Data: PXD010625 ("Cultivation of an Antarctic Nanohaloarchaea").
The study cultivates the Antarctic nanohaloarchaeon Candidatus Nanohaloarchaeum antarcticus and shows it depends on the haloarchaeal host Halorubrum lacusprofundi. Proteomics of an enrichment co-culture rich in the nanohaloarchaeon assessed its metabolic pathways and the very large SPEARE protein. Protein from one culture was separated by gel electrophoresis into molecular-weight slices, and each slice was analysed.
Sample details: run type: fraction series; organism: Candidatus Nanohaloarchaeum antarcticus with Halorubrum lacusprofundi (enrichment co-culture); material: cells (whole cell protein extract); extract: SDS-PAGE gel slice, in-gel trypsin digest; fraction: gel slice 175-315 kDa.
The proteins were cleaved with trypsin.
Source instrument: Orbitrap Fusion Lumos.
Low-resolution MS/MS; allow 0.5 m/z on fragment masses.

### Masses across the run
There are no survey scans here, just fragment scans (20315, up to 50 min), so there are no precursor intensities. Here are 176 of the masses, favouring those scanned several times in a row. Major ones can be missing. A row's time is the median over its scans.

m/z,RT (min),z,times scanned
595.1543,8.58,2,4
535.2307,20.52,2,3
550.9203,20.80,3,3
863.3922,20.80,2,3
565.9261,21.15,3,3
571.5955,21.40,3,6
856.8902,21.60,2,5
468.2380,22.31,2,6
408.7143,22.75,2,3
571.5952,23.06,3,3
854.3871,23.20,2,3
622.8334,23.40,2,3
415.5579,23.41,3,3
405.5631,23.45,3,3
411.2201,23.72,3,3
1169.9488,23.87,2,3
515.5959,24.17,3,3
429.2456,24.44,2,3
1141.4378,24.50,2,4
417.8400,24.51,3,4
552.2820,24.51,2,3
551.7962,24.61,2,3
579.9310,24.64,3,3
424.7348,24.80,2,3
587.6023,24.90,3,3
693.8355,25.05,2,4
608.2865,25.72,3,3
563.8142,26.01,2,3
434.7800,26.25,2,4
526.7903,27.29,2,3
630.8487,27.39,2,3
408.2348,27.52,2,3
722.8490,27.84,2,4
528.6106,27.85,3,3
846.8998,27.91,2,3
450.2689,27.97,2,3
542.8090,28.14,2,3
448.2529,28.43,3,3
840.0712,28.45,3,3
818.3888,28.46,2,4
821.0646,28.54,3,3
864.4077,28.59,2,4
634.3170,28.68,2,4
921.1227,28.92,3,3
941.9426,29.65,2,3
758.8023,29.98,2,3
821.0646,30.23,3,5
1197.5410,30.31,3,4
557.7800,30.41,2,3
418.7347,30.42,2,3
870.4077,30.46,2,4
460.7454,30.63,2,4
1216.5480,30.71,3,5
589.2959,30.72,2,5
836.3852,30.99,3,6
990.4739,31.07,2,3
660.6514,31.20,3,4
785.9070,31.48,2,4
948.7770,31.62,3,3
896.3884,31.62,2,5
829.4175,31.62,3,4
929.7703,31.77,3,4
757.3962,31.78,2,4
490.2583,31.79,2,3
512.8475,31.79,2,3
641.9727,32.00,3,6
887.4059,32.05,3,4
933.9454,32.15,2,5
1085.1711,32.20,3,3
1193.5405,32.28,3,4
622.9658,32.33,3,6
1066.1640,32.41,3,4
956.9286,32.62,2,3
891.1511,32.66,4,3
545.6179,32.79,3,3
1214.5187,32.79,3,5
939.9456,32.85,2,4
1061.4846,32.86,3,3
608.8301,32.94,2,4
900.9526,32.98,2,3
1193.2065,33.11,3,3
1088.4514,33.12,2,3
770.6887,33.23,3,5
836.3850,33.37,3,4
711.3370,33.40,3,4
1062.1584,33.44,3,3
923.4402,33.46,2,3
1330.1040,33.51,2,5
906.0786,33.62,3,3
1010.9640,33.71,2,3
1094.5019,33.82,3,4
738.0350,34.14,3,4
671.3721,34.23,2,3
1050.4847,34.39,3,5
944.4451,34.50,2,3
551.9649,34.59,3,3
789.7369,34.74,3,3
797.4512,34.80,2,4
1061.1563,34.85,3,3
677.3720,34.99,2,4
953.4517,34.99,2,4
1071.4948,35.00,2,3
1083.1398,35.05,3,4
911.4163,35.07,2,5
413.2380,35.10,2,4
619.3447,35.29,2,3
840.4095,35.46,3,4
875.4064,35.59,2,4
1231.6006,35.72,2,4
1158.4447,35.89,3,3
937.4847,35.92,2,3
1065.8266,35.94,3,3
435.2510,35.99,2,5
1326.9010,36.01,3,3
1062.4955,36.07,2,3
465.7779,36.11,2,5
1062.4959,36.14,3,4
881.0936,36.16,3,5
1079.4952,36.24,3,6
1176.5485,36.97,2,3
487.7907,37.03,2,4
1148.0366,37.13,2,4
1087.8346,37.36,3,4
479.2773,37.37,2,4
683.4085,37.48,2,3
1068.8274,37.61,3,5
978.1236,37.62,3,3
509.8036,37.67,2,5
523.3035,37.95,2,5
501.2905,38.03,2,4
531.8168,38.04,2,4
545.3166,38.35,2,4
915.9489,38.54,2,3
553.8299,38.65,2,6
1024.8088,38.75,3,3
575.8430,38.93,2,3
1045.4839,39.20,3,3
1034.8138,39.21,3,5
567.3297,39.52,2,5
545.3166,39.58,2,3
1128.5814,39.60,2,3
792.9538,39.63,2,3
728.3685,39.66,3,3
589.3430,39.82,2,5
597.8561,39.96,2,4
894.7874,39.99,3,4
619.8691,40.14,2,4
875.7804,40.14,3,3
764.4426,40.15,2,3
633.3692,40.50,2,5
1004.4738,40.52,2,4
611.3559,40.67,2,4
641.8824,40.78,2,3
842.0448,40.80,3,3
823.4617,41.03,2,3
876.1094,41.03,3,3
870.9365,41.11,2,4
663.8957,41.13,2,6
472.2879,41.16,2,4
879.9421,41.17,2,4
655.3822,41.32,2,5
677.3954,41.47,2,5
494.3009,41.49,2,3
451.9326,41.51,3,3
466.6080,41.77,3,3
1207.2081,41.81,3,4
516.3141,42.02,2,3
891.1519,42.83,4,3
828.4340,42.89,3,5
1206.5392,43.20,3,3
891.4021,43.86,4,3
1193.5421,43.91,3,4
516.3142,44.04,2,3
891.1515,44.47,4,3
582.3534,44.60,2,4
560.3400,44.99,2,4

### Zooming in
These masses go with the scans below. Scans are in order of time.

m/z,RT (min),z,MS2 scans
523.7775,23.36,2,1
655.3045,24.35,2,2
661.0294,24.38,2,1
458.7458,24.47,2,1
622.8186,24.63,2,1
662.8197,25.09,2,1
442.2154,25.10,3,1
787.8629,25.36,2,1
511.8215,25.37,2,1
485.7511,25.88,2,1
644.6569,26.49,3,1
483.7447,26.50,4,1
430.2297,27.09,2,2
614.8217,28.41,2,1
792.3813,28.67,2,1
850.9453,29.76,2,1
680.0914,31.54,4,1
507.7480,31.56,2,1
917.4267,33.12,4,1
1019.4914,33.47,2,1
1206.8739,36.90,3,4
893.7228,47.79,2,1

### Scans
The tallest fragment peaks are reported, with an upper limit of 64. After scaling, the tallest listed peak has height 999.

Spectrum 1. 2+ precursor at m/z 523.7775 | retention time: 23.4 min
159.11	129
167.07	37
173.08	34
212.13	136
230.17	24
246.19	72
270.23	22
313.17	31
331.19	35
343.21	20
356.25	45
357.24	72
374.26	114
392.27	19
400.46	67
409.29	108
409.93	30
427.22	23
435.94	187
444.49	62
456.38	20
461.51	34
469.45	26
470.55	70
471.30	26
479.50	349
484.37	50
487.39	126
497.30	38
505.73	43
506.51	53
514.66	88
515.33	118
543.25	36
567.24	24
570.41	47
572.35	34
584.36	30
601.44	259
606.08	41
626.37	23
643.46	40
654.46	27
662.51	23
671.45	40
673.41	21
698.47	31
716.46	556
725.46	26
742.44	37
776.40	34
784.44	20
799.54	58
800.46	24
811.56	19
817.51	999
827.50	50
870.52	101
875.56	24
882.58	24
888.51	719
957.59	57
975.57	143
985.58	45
Peptide call: ASATDNIQVK
ID confidence: 99%
Not ruled out: -
Annotation: 246.19 is y2; 374.26 is y3; 487.39 is y4; 601.44 is y5; 716.46 is y6; 817.51 is y7; 409.29 is y7(2+); 888.51 is y8; 975.57 is y9; 159.11 is b2; 230.17 is b3; 331.19 is b4; 673.41 is b7; 356.25 is y3-18; 357.24 is y3-17; 469.45 is y4-18; 584.36 is y5-17; 698.47 is y6-18; 799.54 is y7-18; 870.52 is y8-18; 435.94 is y8-18(2+); 957.59 is y9-18; 479.50 is y9-18(2+); 212.13 is b3-18; 313.17 is b4-18; 543.25 is b6-17; 784.44 is b8-17; 882.58 is b9-18; 514.66 is parent-18(2+)

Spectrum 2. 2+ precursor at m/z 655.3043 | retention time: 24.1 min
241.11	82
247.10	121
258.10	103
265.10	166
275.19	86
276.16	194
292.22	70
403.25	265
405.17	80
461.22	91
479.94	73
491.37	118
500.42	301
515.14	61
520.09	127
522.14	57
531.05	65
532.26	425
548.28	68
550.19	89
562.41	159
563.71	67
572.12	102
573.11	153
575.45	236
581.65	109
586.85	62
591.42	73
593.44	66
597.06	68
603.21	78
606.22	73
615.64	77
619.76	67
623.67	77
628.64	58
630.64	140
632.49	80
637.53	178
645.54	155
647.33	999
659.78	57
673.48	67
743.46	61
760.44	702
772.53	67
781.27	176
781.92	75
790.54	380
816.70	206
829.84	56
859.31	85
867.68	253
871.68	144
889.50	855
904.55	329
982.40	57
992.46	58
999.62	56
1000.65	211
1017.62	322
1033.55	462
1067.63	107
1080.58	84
Peptide call: EYQEIDANTAR
ID confidence: 99%
Not ruled out: -
Annotation: 461.22 is y4; 532.26 is y5; 647.33 is y6; 760.44 is y7; 889.50 is y8; 1017.62 is y9; 550.19 is b4; 743.46 is y7-17; 999.62 is y9-18; 500.42 is y9-18(2+); 275.19 is b2-18; 403.25 is b3-18; 265.10 is a2

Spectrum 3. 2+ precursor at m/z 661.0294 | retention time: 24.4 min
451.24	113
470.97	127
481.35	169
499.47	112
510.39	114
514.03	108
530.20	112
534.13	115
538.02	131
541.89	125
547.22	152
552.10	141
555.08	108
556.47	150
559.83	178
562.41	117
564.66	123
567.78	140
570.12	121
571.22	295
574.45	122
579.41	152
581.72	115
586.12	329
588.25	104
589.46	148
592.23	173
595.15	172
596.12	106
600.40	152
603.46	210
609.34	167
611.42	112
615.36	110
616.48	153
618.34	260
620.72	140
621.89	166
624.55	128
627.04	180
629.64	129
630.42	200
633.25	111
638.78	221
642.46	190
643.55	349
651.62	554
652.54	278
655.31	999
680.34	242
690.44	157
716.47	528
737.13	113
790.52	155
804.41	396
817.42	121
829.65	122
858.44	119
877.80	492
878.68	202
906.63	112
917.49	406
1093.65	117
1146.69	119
Peptide call: not identified

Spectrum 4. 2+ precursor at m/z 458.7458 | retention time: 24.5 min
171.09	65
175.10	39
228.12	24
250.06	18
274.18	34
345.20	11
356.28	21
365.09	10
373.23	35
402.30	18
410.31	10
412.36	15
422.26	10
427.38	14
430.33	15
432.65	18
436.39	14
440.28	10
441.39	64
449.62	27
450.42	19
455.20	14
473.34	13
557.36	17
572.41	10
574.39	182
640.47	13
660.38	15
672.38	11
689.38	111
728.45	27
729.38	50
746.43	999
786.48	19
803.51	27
Peptide call: VAGVGAASER
ID confidence: 70%
Not ruled out: something unlisted, probability 30%
Annotation: 175.10 is y1; 689.38 is y7; 746.43 is y8; 171.09 is b2; 228.12 is b3; 373.23 is y3-18; 728.45 is y8-18; 729.38 is y8-17; 356.28 is a5; 449.62 is parent-18(2+)

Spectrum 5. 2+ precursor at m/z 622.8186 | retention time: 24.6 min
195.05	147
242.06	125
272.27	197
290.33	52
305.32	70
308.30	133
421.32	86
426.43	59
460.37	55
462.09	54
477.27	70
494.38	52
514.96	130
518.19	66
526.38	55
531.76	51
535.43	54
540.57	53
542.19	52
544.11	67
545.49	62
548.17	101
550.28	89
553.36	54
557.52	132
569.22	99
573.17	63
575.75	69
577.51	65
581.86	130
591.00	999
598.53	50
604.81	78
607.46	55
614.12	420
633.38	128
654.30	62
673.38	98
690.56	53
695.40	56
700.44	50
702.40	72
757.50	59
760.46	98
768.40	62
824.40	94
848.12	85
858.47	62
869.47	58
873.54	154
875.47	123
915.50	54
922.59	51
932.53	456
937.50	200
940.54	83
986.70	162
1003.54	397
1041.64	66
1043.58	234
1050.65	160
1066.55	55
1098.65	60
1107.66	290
Peptide call: HGILEM(ox)ATATGK
ID confidence: 99%
Not ruled out: -
Annotation: 305.32 is y3; 477.27 is y5; 548.17 is y6; 695.40 is y7; 824.40 is y8; 937.50 is y9; 1050.65 is y10; 1107.66 is y11; 195.05 is b2; 308.30 is b3; 421.32 is b4; 550.28 is b5; 768.40 is b7; 869.47 is b8; 940.54 is b9; 1041.64 is b10; 1098.65 is b11; 290.33 is b3-18; 922.59 is b9-18; 614.12 is parent-18(2+)

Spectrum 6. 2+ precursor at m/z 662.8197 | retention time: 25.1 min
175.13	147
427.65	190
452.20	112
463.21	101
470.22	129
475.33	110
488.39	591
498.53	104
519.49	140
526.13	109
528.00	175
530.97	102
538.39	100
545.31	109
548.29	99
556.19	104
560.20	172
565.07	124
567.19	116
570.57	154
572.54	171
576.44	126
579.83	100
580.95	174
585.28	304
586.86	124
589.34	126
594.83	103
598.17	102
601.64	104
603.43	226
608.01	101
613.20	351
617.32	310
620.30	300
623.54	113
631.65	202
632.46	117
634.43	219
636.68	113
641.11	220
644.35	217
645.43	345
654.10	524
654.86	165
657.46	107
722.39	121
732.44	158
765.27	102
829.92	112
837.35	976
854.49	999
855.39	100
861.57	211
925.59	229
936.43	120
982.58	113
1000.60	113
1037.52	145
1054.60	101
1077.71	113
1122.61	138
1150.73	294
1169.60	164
Peptide call: FC(cam)REEDVTLR
ID confidence: 99%
Not ruled out: -
Annotation: 175.13 is y1; 488.39 is y4; 603.43 is y5; 732.44 is y6; 861.57 is y7; 589.34 is y9(2+); 722.39 is b5; 837.35 is b6; 936.43 is b7; 1037.52 is b8; 1150.73 is b9; 1000.60 is y8-17; 1122.61 is a9; 654.10 is parent-18(2+)

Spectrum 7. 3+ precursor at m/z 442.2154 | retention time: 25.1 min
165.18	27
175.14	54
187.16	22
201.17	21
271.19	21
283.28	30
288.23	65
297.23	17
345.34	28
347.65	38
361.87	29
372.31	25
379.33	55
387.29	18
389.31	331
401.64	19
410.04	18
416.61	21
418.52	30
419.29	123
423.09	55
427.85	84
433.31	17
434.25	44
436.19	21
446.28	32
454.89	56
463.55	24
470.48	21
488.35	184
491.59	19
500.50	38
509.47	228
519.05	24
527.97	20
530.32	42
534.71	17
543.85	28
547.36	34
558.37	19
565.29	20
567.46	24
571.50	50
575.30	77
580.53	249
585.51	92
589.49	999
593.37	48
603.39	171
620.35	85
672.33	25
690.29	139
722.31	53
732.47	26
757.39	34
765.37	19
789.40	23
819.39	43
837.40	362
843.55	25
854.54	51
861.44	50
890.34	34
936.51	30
Same neutral mass as scan 6, at another charge and at about the same time. Recurring here: that scan's b6, b7, y1, y4, y5, y6, y7 and y9(2+).
Peptide call: FC(cam)REEDVTLR
ID confidence: 99%
Not ruled out: -
Annotation: 175.14 is y1; 288.23 is y2; 389.31 is y3; 488.35 is y4; 603.39 is y5; 732.47 is y6; 861.44 is y7; 509.47 is y8(2+); 589.49 is y9(2+); 593.37 is b4; 722.31 is b5; 361.87 is b5(2+); 837.40 is b6; 419.29 is b6(2+); 936.51 is b7; 271.19 is y2-17; 580.53 is y9-18(2+); 446.28 is b3-18; 575.30 is b4-18

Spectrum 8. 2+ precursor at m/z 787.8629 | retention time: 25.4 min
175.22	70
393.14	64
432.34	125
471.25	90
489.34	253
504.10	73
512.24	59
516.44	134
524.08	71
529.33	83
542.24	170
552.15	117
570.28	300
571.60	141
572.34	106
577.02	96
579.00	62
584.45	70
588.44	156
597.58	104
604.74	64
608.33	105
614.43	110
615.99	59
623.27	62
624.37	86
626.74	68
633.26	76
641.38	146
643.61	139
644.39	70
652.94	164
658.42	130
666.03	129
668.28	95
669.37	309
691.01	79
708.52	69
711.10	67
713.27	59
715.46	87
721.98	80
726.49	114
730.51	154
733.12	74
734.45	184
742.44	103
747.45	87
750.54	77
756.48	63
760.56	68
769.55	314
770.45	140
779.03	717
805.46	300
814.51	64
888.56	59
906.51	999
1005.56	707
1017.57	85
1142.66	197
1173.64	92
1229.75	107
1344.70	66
Peptide call: DETSHVTATETVER
ID confidence: 90%
Not ruled out: -
Annotation: 175.22 is y1; 633.26 is y5; 734.45 is y6; 805.46 is y7; 906.51 is y8; 1005.56 is y9; 1142.66 is y10; 1229.75 is y11; 666.03 is y12(2+); 730.51 is y13(2+); 570.28 is b5; 669.37 is b6; 888.56 is y8-18; 552.15 is b5-18; 542.24 is a5; 641.38 is a6; 742.44 is a7; 779.03 is parent-18(2+)

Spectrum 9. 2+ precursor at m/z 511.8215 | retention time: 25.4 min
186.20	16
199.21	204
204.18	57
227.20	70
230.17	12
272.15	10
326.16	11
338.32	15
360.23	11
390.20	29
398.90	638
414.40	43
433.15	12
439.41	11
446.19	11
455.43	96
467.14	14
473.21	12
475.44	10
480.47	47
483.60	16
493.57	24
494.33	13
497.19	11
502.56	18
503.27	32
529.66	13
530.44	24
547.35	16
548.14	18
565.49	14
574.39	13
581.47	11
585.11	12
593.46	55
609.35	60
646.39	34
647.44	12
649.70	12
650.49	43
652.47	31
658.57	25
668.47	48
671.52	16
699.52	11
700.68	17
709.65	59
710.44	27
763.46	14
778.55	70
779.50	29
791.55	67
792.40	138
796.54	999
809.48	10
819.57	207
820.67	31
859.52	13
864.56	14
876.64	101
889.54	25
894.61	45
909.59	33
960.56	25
Peptide call: LLPREPIGK
ID confidence: 99%
Not ruled out: -
Annotation: 204.18 is y2; 414.40 is y4; 796.54 is y7; 398.90 is y7(2+); 909.59 is y8; 455.43 is y8(2+); 227.20 is b2; 480.47 is b4; 609.35 is b5; 819.57 is b7; 876.64 is b8; 778.55 is y7-18; 199.21 is a2; 791.55 is a7; 820.67 is b7+i

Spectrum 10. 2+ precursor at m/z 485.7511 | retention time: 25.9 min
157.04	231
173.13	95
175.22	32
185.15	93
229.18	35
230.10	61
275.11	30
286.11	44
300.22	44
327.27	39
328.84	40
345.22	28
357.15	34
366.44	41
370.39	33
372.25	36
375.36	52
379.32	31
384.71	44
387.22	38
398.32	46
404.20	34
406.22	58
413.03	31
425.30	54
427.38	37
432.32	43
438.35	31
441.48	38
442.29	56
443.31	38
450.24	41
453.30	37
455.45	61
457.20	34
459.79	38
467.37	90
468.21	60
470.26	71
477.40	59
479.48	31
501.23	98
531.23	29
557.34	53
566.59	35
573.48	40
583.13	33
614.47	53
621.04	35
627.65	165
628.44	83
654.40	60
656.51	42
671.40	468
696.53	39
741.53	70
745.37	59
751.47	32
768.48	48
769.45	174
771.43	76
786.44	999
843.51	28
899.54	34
Peptide call: ALDGLRDPN
ID confidence: 99%
Not ruled out: -
Annotation: 230.10 is y2; 345.22 is y3; 501.23 is y4; 671.40 is y6; 786.44 is y7; 899.54 is y8; 185.15 is b2; 300.22 is b3; 357.15 is b4; 470.26 is b5; 741.53 is b7; 654.40 is y6-17; 768.48 is y7-18; 769.45 is y7-17; 157.04 is a2

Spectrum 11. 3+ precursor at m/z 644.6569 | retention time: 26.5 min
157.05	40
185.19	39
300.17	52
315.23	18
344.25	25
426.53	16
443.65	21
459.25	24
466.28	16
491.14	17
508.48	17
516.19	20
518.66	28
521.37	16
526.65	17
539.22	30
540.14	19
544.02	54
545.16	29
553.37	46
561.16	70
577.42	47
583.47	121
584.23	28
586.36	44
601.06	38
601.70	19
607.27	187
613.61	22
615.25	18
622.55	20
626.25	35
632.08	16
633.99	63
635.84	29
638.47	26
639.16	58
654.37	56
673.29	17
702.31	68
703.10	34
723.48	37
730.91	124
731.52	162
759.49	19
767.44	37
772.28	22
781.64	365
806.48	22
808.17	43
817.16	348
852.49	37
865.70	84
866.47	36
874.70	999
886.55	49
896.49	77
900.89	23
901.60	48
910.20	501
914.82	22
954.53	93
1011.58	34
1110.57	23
Peptide call: LADATGHRVDELTSQYR
ID confidence: 99%
Not ruled out: -
Annotation: 553.37 is y4; 654.37 is y5; 767.44 is y6; 896.49 is y7; 1011.58 is y8; 1110.57 is y9; 633.99 is y10(2+); 702.31 is y11(2+); 730.91 is y12(2+); 781.64 is y13(2+); 817.16 is y14(2+); 874.70 is y15(2+); 910.20 is y16(2+); 607.27 is y16(3+); 185.19 is b2; 300.17 is b3; 865.70 is y15-18(2+); 583.47 is b11(2+) or y15(3+)

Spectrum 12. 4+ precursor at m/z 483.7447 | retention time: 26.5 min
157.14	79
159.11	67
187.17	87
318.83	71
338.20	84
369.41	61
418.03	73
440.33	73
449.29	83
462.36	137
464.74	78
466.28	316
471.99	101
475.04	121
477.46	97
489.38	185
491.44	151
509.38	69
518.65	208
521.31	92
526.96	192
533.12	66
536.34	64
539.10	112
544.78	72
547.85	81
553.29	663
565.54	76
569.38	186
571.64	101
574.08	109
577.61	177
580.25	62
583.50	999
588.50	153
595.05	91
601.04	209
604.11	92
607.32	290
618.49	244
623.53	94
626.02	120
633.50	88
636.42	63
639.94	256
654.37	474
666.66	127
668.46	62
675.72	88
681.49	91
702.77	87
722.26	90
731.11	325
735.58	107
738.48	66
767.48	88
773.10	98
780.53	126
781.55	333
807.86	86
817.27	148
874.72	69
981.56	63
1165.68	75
Same neutral mass as scan 11, in a different charge state and at about the same time. The peaks in common include scan 11's y5, y6, y11(2+), y12(2+), y13(2+), y14(2+), y15(2+) and y16(3+).
Peptide call: LADATGHRVDELTSQYR
ID confidence: 99%
Not ruled out: -
Annotation: 338.20 is y2; 466.28 is y3; 553.29 is y4; 654.37 is y5; 767.48 is y6; 702.77 is y11(2+); 731.11 is y12(2+); 781.55 is y13(2+); 817.27 is y14(2+); 874.72 is y15(2+); 607.32 is y16(3+); 518.65 is b10(2+); 1165.68 is b11; 639.94 is b12(2+); 536.34 is y4-17; 636.42 is y5-18; 681.49 is b13-18(2+); 583.50 is b11(2+) or y15(3+)

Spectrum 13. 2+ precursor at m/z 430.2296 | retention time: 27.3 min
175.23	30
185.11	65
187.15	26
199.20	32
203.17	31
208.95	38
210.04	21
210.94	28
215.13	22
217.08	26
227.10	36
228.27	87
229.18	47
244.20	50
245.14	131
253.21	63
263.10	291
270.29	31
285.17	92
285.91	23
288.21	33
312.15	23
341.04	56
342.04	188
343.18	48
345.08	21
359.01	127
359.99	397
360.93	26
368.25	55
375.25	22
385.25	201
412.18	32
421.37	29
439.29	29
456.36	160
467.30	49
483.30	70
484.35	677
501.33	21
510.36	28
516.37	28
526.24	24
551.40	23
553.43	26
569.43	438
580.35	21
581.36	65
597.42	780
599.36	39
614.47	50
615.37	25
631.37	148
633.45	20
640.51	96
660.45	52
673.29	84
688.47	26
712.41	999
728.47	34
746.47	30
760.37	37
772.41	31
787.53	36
Peptide call: IRDVLDE
ID confidence: 95%
Not ruled out: -
Annotation: 263.10 is y2; 746.47 is y6; 270.29 is b2; 385.25 is b3; 484.35 is b4; 597.42 is b5; 712.41 is b6; 245.14 is y2-18; 728.47 is y6-18; 253.21 is b2-17; 368.25 is b3-17; 467.30 is b4-17; 580.35 is b5-17; 456.36 is a4; 569.43 is a5

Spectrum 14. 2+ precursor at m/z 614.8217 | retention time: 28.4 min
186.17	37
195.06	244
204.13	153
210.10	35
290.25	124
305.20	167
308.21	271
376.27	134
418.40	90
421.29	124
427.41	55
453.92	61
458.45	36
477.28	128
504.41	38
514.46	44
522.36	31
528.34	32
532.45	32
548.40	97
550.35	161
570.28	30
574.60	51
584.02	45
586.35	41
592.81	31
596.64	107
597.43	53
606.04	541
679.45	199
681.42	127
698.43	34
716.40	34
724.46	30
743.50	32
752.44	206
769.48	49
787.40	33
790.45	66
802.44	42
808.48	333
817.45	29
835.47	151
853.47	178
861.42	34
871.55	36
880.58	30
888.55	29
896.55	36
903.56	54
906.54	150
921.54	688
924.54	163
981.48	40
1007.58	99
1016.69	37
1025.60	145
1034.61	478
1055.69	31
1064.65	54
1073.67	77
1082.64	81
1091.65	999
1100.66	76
Compared with scan 5, this peptide measures about 15.99 Da lighter. Recurring here: that scan's b2, b3, b4, b5, y3, y5 and y6. Shifted by that mass: that scan's b7 to 752.44, b8 to 853.47, b9 to 924.54, b10 to 1025.60, b11 to 1082.64.
Peptide call: HGILEMATATGK
ID confidence: 99%
Not ruled out: -
Annotation: 204.13 is y2; 305.20 is y3; 376.27 is y4; 477.28 is y5; 548.40 is y6; 679.45 is y7; 808.48 is y8; 921.54 is y9; 1034.61 is y10; 1091.65 is y11; 195.06 is b2; 308.21 is b3; 421.29 is b4; 550.35 is b5; 681.42 is b6; 752.44 is b7; 853.47 is b8; 924.54 is b9; 1025.60 is b10; 1082.64 is b11; 186.17 is y2-18; 790.45 is y8-18; 903.56 is y9-18; 1016.69 is y10-18; 1073.67 is y11-18; 290.25 is b3-18; 532.45 is b5-18; 835.47 is b8-18; 906.54 is b9-18; 1007.58 is b10-18; 1064.65 is b11-18; 522.36 is a5; 724.46 is a7; 896.55 is a9; 606.04 is parent-18(2+)

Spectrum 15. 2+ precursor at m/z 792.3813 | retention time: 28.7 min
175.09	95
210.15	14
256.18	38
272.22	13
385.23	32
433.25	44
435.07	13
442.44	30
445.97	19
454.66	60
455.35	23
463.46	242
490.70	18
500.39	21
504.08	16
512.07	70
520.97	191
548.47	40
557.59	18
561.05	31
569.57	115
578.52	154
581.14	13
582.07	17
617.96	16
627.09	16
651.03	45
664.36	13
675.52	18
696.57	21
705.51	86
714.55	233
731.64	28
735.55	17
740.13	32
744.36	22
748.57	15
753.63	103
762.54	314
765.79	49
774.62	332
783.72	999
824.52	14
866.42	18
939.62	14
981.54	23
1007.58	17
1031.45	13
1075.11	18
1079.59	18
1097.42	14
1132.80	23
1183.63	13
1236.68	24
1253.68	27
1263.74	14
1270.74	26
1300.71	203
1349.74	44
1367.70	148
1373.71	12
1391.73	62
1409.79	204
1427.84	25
Peptide call: none found

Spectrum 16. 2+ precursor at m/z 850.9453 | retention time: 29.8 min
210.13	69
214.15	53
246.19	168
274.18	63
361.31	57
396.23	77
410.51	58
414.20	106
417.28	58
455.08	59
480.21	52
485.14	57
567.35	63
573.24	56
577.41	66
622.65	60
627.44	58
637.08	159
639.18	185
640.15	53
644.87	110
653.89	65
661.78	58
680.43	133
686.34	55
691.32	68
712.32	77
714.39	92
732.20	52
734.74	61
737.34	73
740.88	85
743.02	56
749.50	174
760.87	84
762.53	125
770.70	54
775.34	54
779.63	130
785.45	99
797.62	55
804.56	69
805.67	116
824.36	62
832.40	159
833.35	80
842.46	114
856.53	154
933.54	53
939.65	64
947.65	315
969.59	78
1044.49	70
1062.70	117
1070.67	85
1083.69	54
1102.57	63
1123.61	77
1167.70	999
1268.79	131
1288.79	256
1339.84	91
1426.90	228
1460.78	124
Peptide call: C(cam)ISATPTLAAGVNTPAR picked at isotope +1
ID confidence: 99%
Not ruled out: -
Annotation: 714.39 is y7; 785.45 is y8; 856.53 is y9; 969.59 is y10; 1070.67 is y11; 1167.70 is y12; 1268.79 is y13; 1339.84 is y14; 1426.90 is y15; 770.70 is y16(2+); 274.18 is b2; 361.31 is b3; 414.20 is b4-18; 246.19 is y2 or a2

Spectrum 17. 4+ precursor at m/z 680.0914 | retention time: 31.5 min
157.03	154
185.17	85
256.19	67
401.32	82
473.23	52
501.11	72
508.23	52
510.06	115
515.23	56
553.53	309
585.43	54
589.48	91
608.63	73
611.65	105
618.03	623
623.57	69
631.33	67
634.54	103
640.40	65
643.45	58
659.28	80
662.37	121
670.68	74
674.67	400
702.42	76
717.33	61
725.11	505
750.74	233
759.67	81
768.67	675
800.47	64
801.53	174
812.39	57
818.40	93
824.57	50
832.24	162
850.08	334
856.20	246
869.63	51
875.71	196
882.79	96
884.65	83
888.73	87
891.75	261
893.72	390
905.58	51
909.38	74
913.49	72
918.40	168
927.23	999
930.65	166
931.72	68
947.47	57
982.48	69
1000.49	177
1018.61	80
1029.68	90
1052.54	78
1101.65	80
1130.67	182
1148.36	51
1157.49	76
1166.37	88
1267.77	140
Peptide call: AVSQESDTLSYSTIESPGYVGTIRR picked at isotope +1
ID confidence: 99%
Not ruled out: -
Annotation: 1018.61 is y9; 553.53 is y10(2+); 618.03 is y11(2+); 674.67 is y12(2+); 725.11 is y13(2+); 768.67 is y14(2+); 893.72 is y16(2+); 1101.65 is y20(2+); 1166.37 is y21(2+); 882.79 is y24(3+); 515.23 is b5; 717.33 is b7; 818.40 is b8; 927.23 is b18(2+); 157.03 is y1-18; 884.65 is y16-18(2+); 800.47 is b8-18; 913.49 is b9-18; 510.06 is y9(2+) or b10(2+); 850.08 is y15(2+) or b16(2+)

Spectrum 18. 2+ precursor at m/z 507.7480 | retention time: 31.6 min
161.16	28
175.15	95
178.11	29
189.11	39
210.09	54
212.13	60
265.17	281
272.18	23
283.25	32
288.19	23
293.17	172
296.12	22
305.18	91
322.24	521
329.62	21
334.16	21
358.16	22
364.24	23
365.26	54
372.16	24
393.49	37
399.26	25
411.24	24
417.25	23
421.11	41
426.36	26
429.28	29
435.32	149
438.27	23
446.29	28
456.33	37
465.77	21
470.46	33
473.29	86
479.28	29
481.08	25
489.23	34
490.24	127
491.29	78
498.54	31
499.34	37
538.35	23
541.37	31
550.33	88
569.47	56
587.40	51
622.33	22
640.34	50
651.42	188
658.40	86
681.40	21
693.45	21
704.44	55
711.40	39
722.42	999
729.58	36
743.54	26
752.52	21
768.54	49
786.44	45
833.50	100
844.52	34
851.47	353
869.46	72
Peptide call: YEATDFLR
ID confidence: 98%
Not ruled out: -
Annotation: 175.15 is y1; 288.19 is y2; 435.32 is y3; 550.33 is y4; 651.42 is y5; 722.42 is y6; 851.47 is y7; 293.17 is b2; 364.24 is b3; 704.44 is y6-18; 833.50 is y7-18; 265.17 is a2

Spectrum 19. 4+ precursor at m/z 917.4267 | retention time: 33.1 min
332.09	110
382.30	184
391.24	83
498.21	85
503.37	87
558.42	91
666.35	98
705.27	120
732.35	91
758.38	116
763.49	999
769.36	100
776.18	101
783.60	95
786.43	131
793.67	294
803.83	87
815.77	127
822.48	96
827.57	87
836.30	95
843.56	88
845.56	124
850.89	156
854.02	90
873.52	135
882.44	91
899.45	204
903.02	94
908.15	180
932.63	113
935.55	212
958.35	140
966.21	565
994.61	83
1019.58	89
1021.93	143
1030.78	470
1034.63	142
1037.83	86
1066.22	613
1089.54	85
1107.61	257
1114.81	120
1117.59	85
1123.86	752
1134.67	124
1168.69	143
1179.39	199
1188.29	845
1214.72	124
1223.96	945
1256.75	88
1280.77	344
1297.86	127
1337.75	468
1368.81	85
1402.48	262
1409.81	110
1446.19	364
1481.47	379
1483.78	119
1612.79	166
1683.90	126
Peptide call: DGLGGASFASEDLAEDAETEDRPAVQVGDPYAEKR picked at isotope +1
ID confidence: 98%
Not ruled out: -
Annotation: 503.37 is y4; 666.35 is y5; 763.49 is y6; 935.55 is y8; 1034.63 is y9; 793.67 is y14(2+); 966.21 is y17(2+); 1030.78 is y18(2+); 1123.86 is y20(2+); 1188.29 is y21(2+); 1223.96 is y22(2+); 854.02 is y23(3+); 1337.75 is y24(2+); 1402.48 is y25(2+); 1481.47 is y27(2+); 558.42 is b7; 705.27 is b8; 1107.61 is b12; 803.83 is b17(2+); 1683.90 is y15-17; 1114.81 is y20-18(2+); 1214.72 is y22-18(2+); 758.38 is b9-18; 382.30 is b5-18 or y6(2+); 1066.22 is y19(2+) or y29(3+); 1089.54 is b12-18 or y30(3+)

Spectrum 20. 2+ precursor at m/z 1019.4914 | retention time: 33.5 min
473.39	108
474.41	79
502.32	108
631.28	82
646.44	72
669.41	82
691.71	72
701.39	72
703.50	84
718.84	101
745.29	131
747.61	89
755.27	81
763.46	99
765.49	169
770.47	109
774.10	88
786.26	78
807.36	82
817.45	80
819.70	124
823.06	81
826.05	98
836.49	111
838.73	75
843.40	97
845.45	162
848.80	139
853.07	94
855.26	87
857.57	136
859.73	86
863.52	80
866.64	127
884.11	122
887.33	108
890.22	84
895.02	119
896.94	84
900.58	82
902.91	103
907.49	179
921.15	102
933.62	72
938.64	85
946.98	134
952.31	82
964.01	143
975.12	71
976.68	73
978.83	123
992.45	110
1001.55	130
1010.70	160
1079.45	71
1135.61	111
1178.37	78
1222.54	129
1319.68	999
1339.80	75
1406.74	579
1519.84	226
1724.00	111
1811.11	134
Peptide call: QVSGFLSPSIDAASSDDSVR
ID confidence: 99%
Not ruled out: -
Annotation: 765.49 is y7; 836.49 is y8; 907.49 is y9; 1135.61 is y11; 1222.54 is y12; 1319.68 is y13; 1406.74 is y14; 1519.84 is y15; 1724.00 is y17; 502.32 is b5-17; 701.39 is b7-18; 1010.70 is parent-18(2+)

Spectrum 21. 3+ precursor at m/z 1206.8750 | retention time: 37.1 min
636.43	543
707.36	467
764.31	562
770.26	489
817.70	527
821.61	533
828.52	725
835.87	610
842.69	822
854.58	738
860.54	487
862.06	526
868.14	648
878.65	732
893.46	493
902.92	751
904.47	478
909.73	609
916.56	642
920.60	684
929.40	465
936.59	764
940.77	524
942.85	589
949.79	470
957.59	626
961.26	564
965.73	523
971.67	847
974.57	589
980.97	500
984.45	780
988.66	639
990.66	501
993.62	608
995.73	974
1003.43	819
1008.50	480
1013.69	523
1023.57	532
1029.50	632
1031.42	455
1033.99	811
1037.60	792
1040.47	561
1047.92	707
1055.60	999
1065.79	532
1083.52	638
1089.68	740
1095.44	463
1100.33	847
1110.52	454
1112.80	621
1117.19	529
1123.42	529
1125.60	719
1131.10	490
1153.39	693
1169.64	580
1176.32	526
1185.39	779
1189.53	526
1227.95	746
Peptide call: unknown

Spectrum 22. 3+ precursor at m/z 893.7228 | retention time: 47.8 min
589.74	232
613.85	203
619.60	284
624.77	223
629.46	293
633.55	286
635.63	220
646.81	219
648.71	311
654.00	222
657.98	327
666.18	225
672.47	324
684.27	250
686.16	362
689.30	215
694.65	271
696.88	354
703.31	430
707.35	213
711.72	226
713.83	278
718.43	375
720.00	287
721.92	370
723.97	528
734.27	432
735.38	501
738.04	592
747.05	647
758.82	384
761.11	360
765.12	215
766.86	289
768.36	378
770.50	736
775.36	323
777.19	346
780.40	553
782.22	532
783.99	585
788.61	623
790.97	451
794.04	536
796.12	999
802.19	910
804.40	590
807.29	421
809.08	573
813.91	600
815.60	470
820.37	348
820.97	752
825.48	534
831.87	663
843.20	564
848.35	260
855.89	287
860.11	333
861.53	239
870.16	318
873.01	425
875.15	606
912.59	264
Peptide call: no peptide assigned

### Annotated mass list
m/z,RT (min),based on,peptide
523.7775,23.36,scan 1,ASATDNIQVK
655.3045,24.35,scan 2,EYQEIDANTAR
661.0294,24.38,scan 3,no label
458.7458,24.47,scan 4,VAGVGAASER (uncertain)
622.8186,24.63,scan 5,HGILEM(ox)ATATGK
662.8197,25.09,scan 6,FC(cam)REEDVTLR
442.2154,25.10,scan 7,FC(cam)REEDVTLR
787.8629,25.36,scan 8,DETSHVTATETVER
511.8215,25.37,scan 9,LLPREPIGK
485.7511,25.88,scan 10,ALDGLRDPN
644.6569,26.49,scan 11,LADATGHRVDELTSQYR
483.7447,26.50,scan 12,LADATGHRVDELTSQYR
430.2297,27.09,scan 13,IRDVLDE
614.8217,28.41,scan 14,HGILEMATATGK
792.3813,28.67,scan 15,no label
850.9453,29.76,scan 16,C(cam)ISATPTLAAGVNTPAR picked at isotope +1
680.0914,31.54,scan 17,AVSQESDTLSYSTIESPGYVGTIRR picked at isotope +1
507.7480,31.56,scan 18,YEATDFLR
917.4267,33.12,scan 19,DGLGGASFASEDLAEDAETEDRPAVQVGDPYAEKR picked at isotope +1
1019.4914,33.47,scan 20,QVSGFLSPSIDAASSDDSVR
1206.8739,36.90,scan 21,no label
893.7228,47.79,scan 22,no label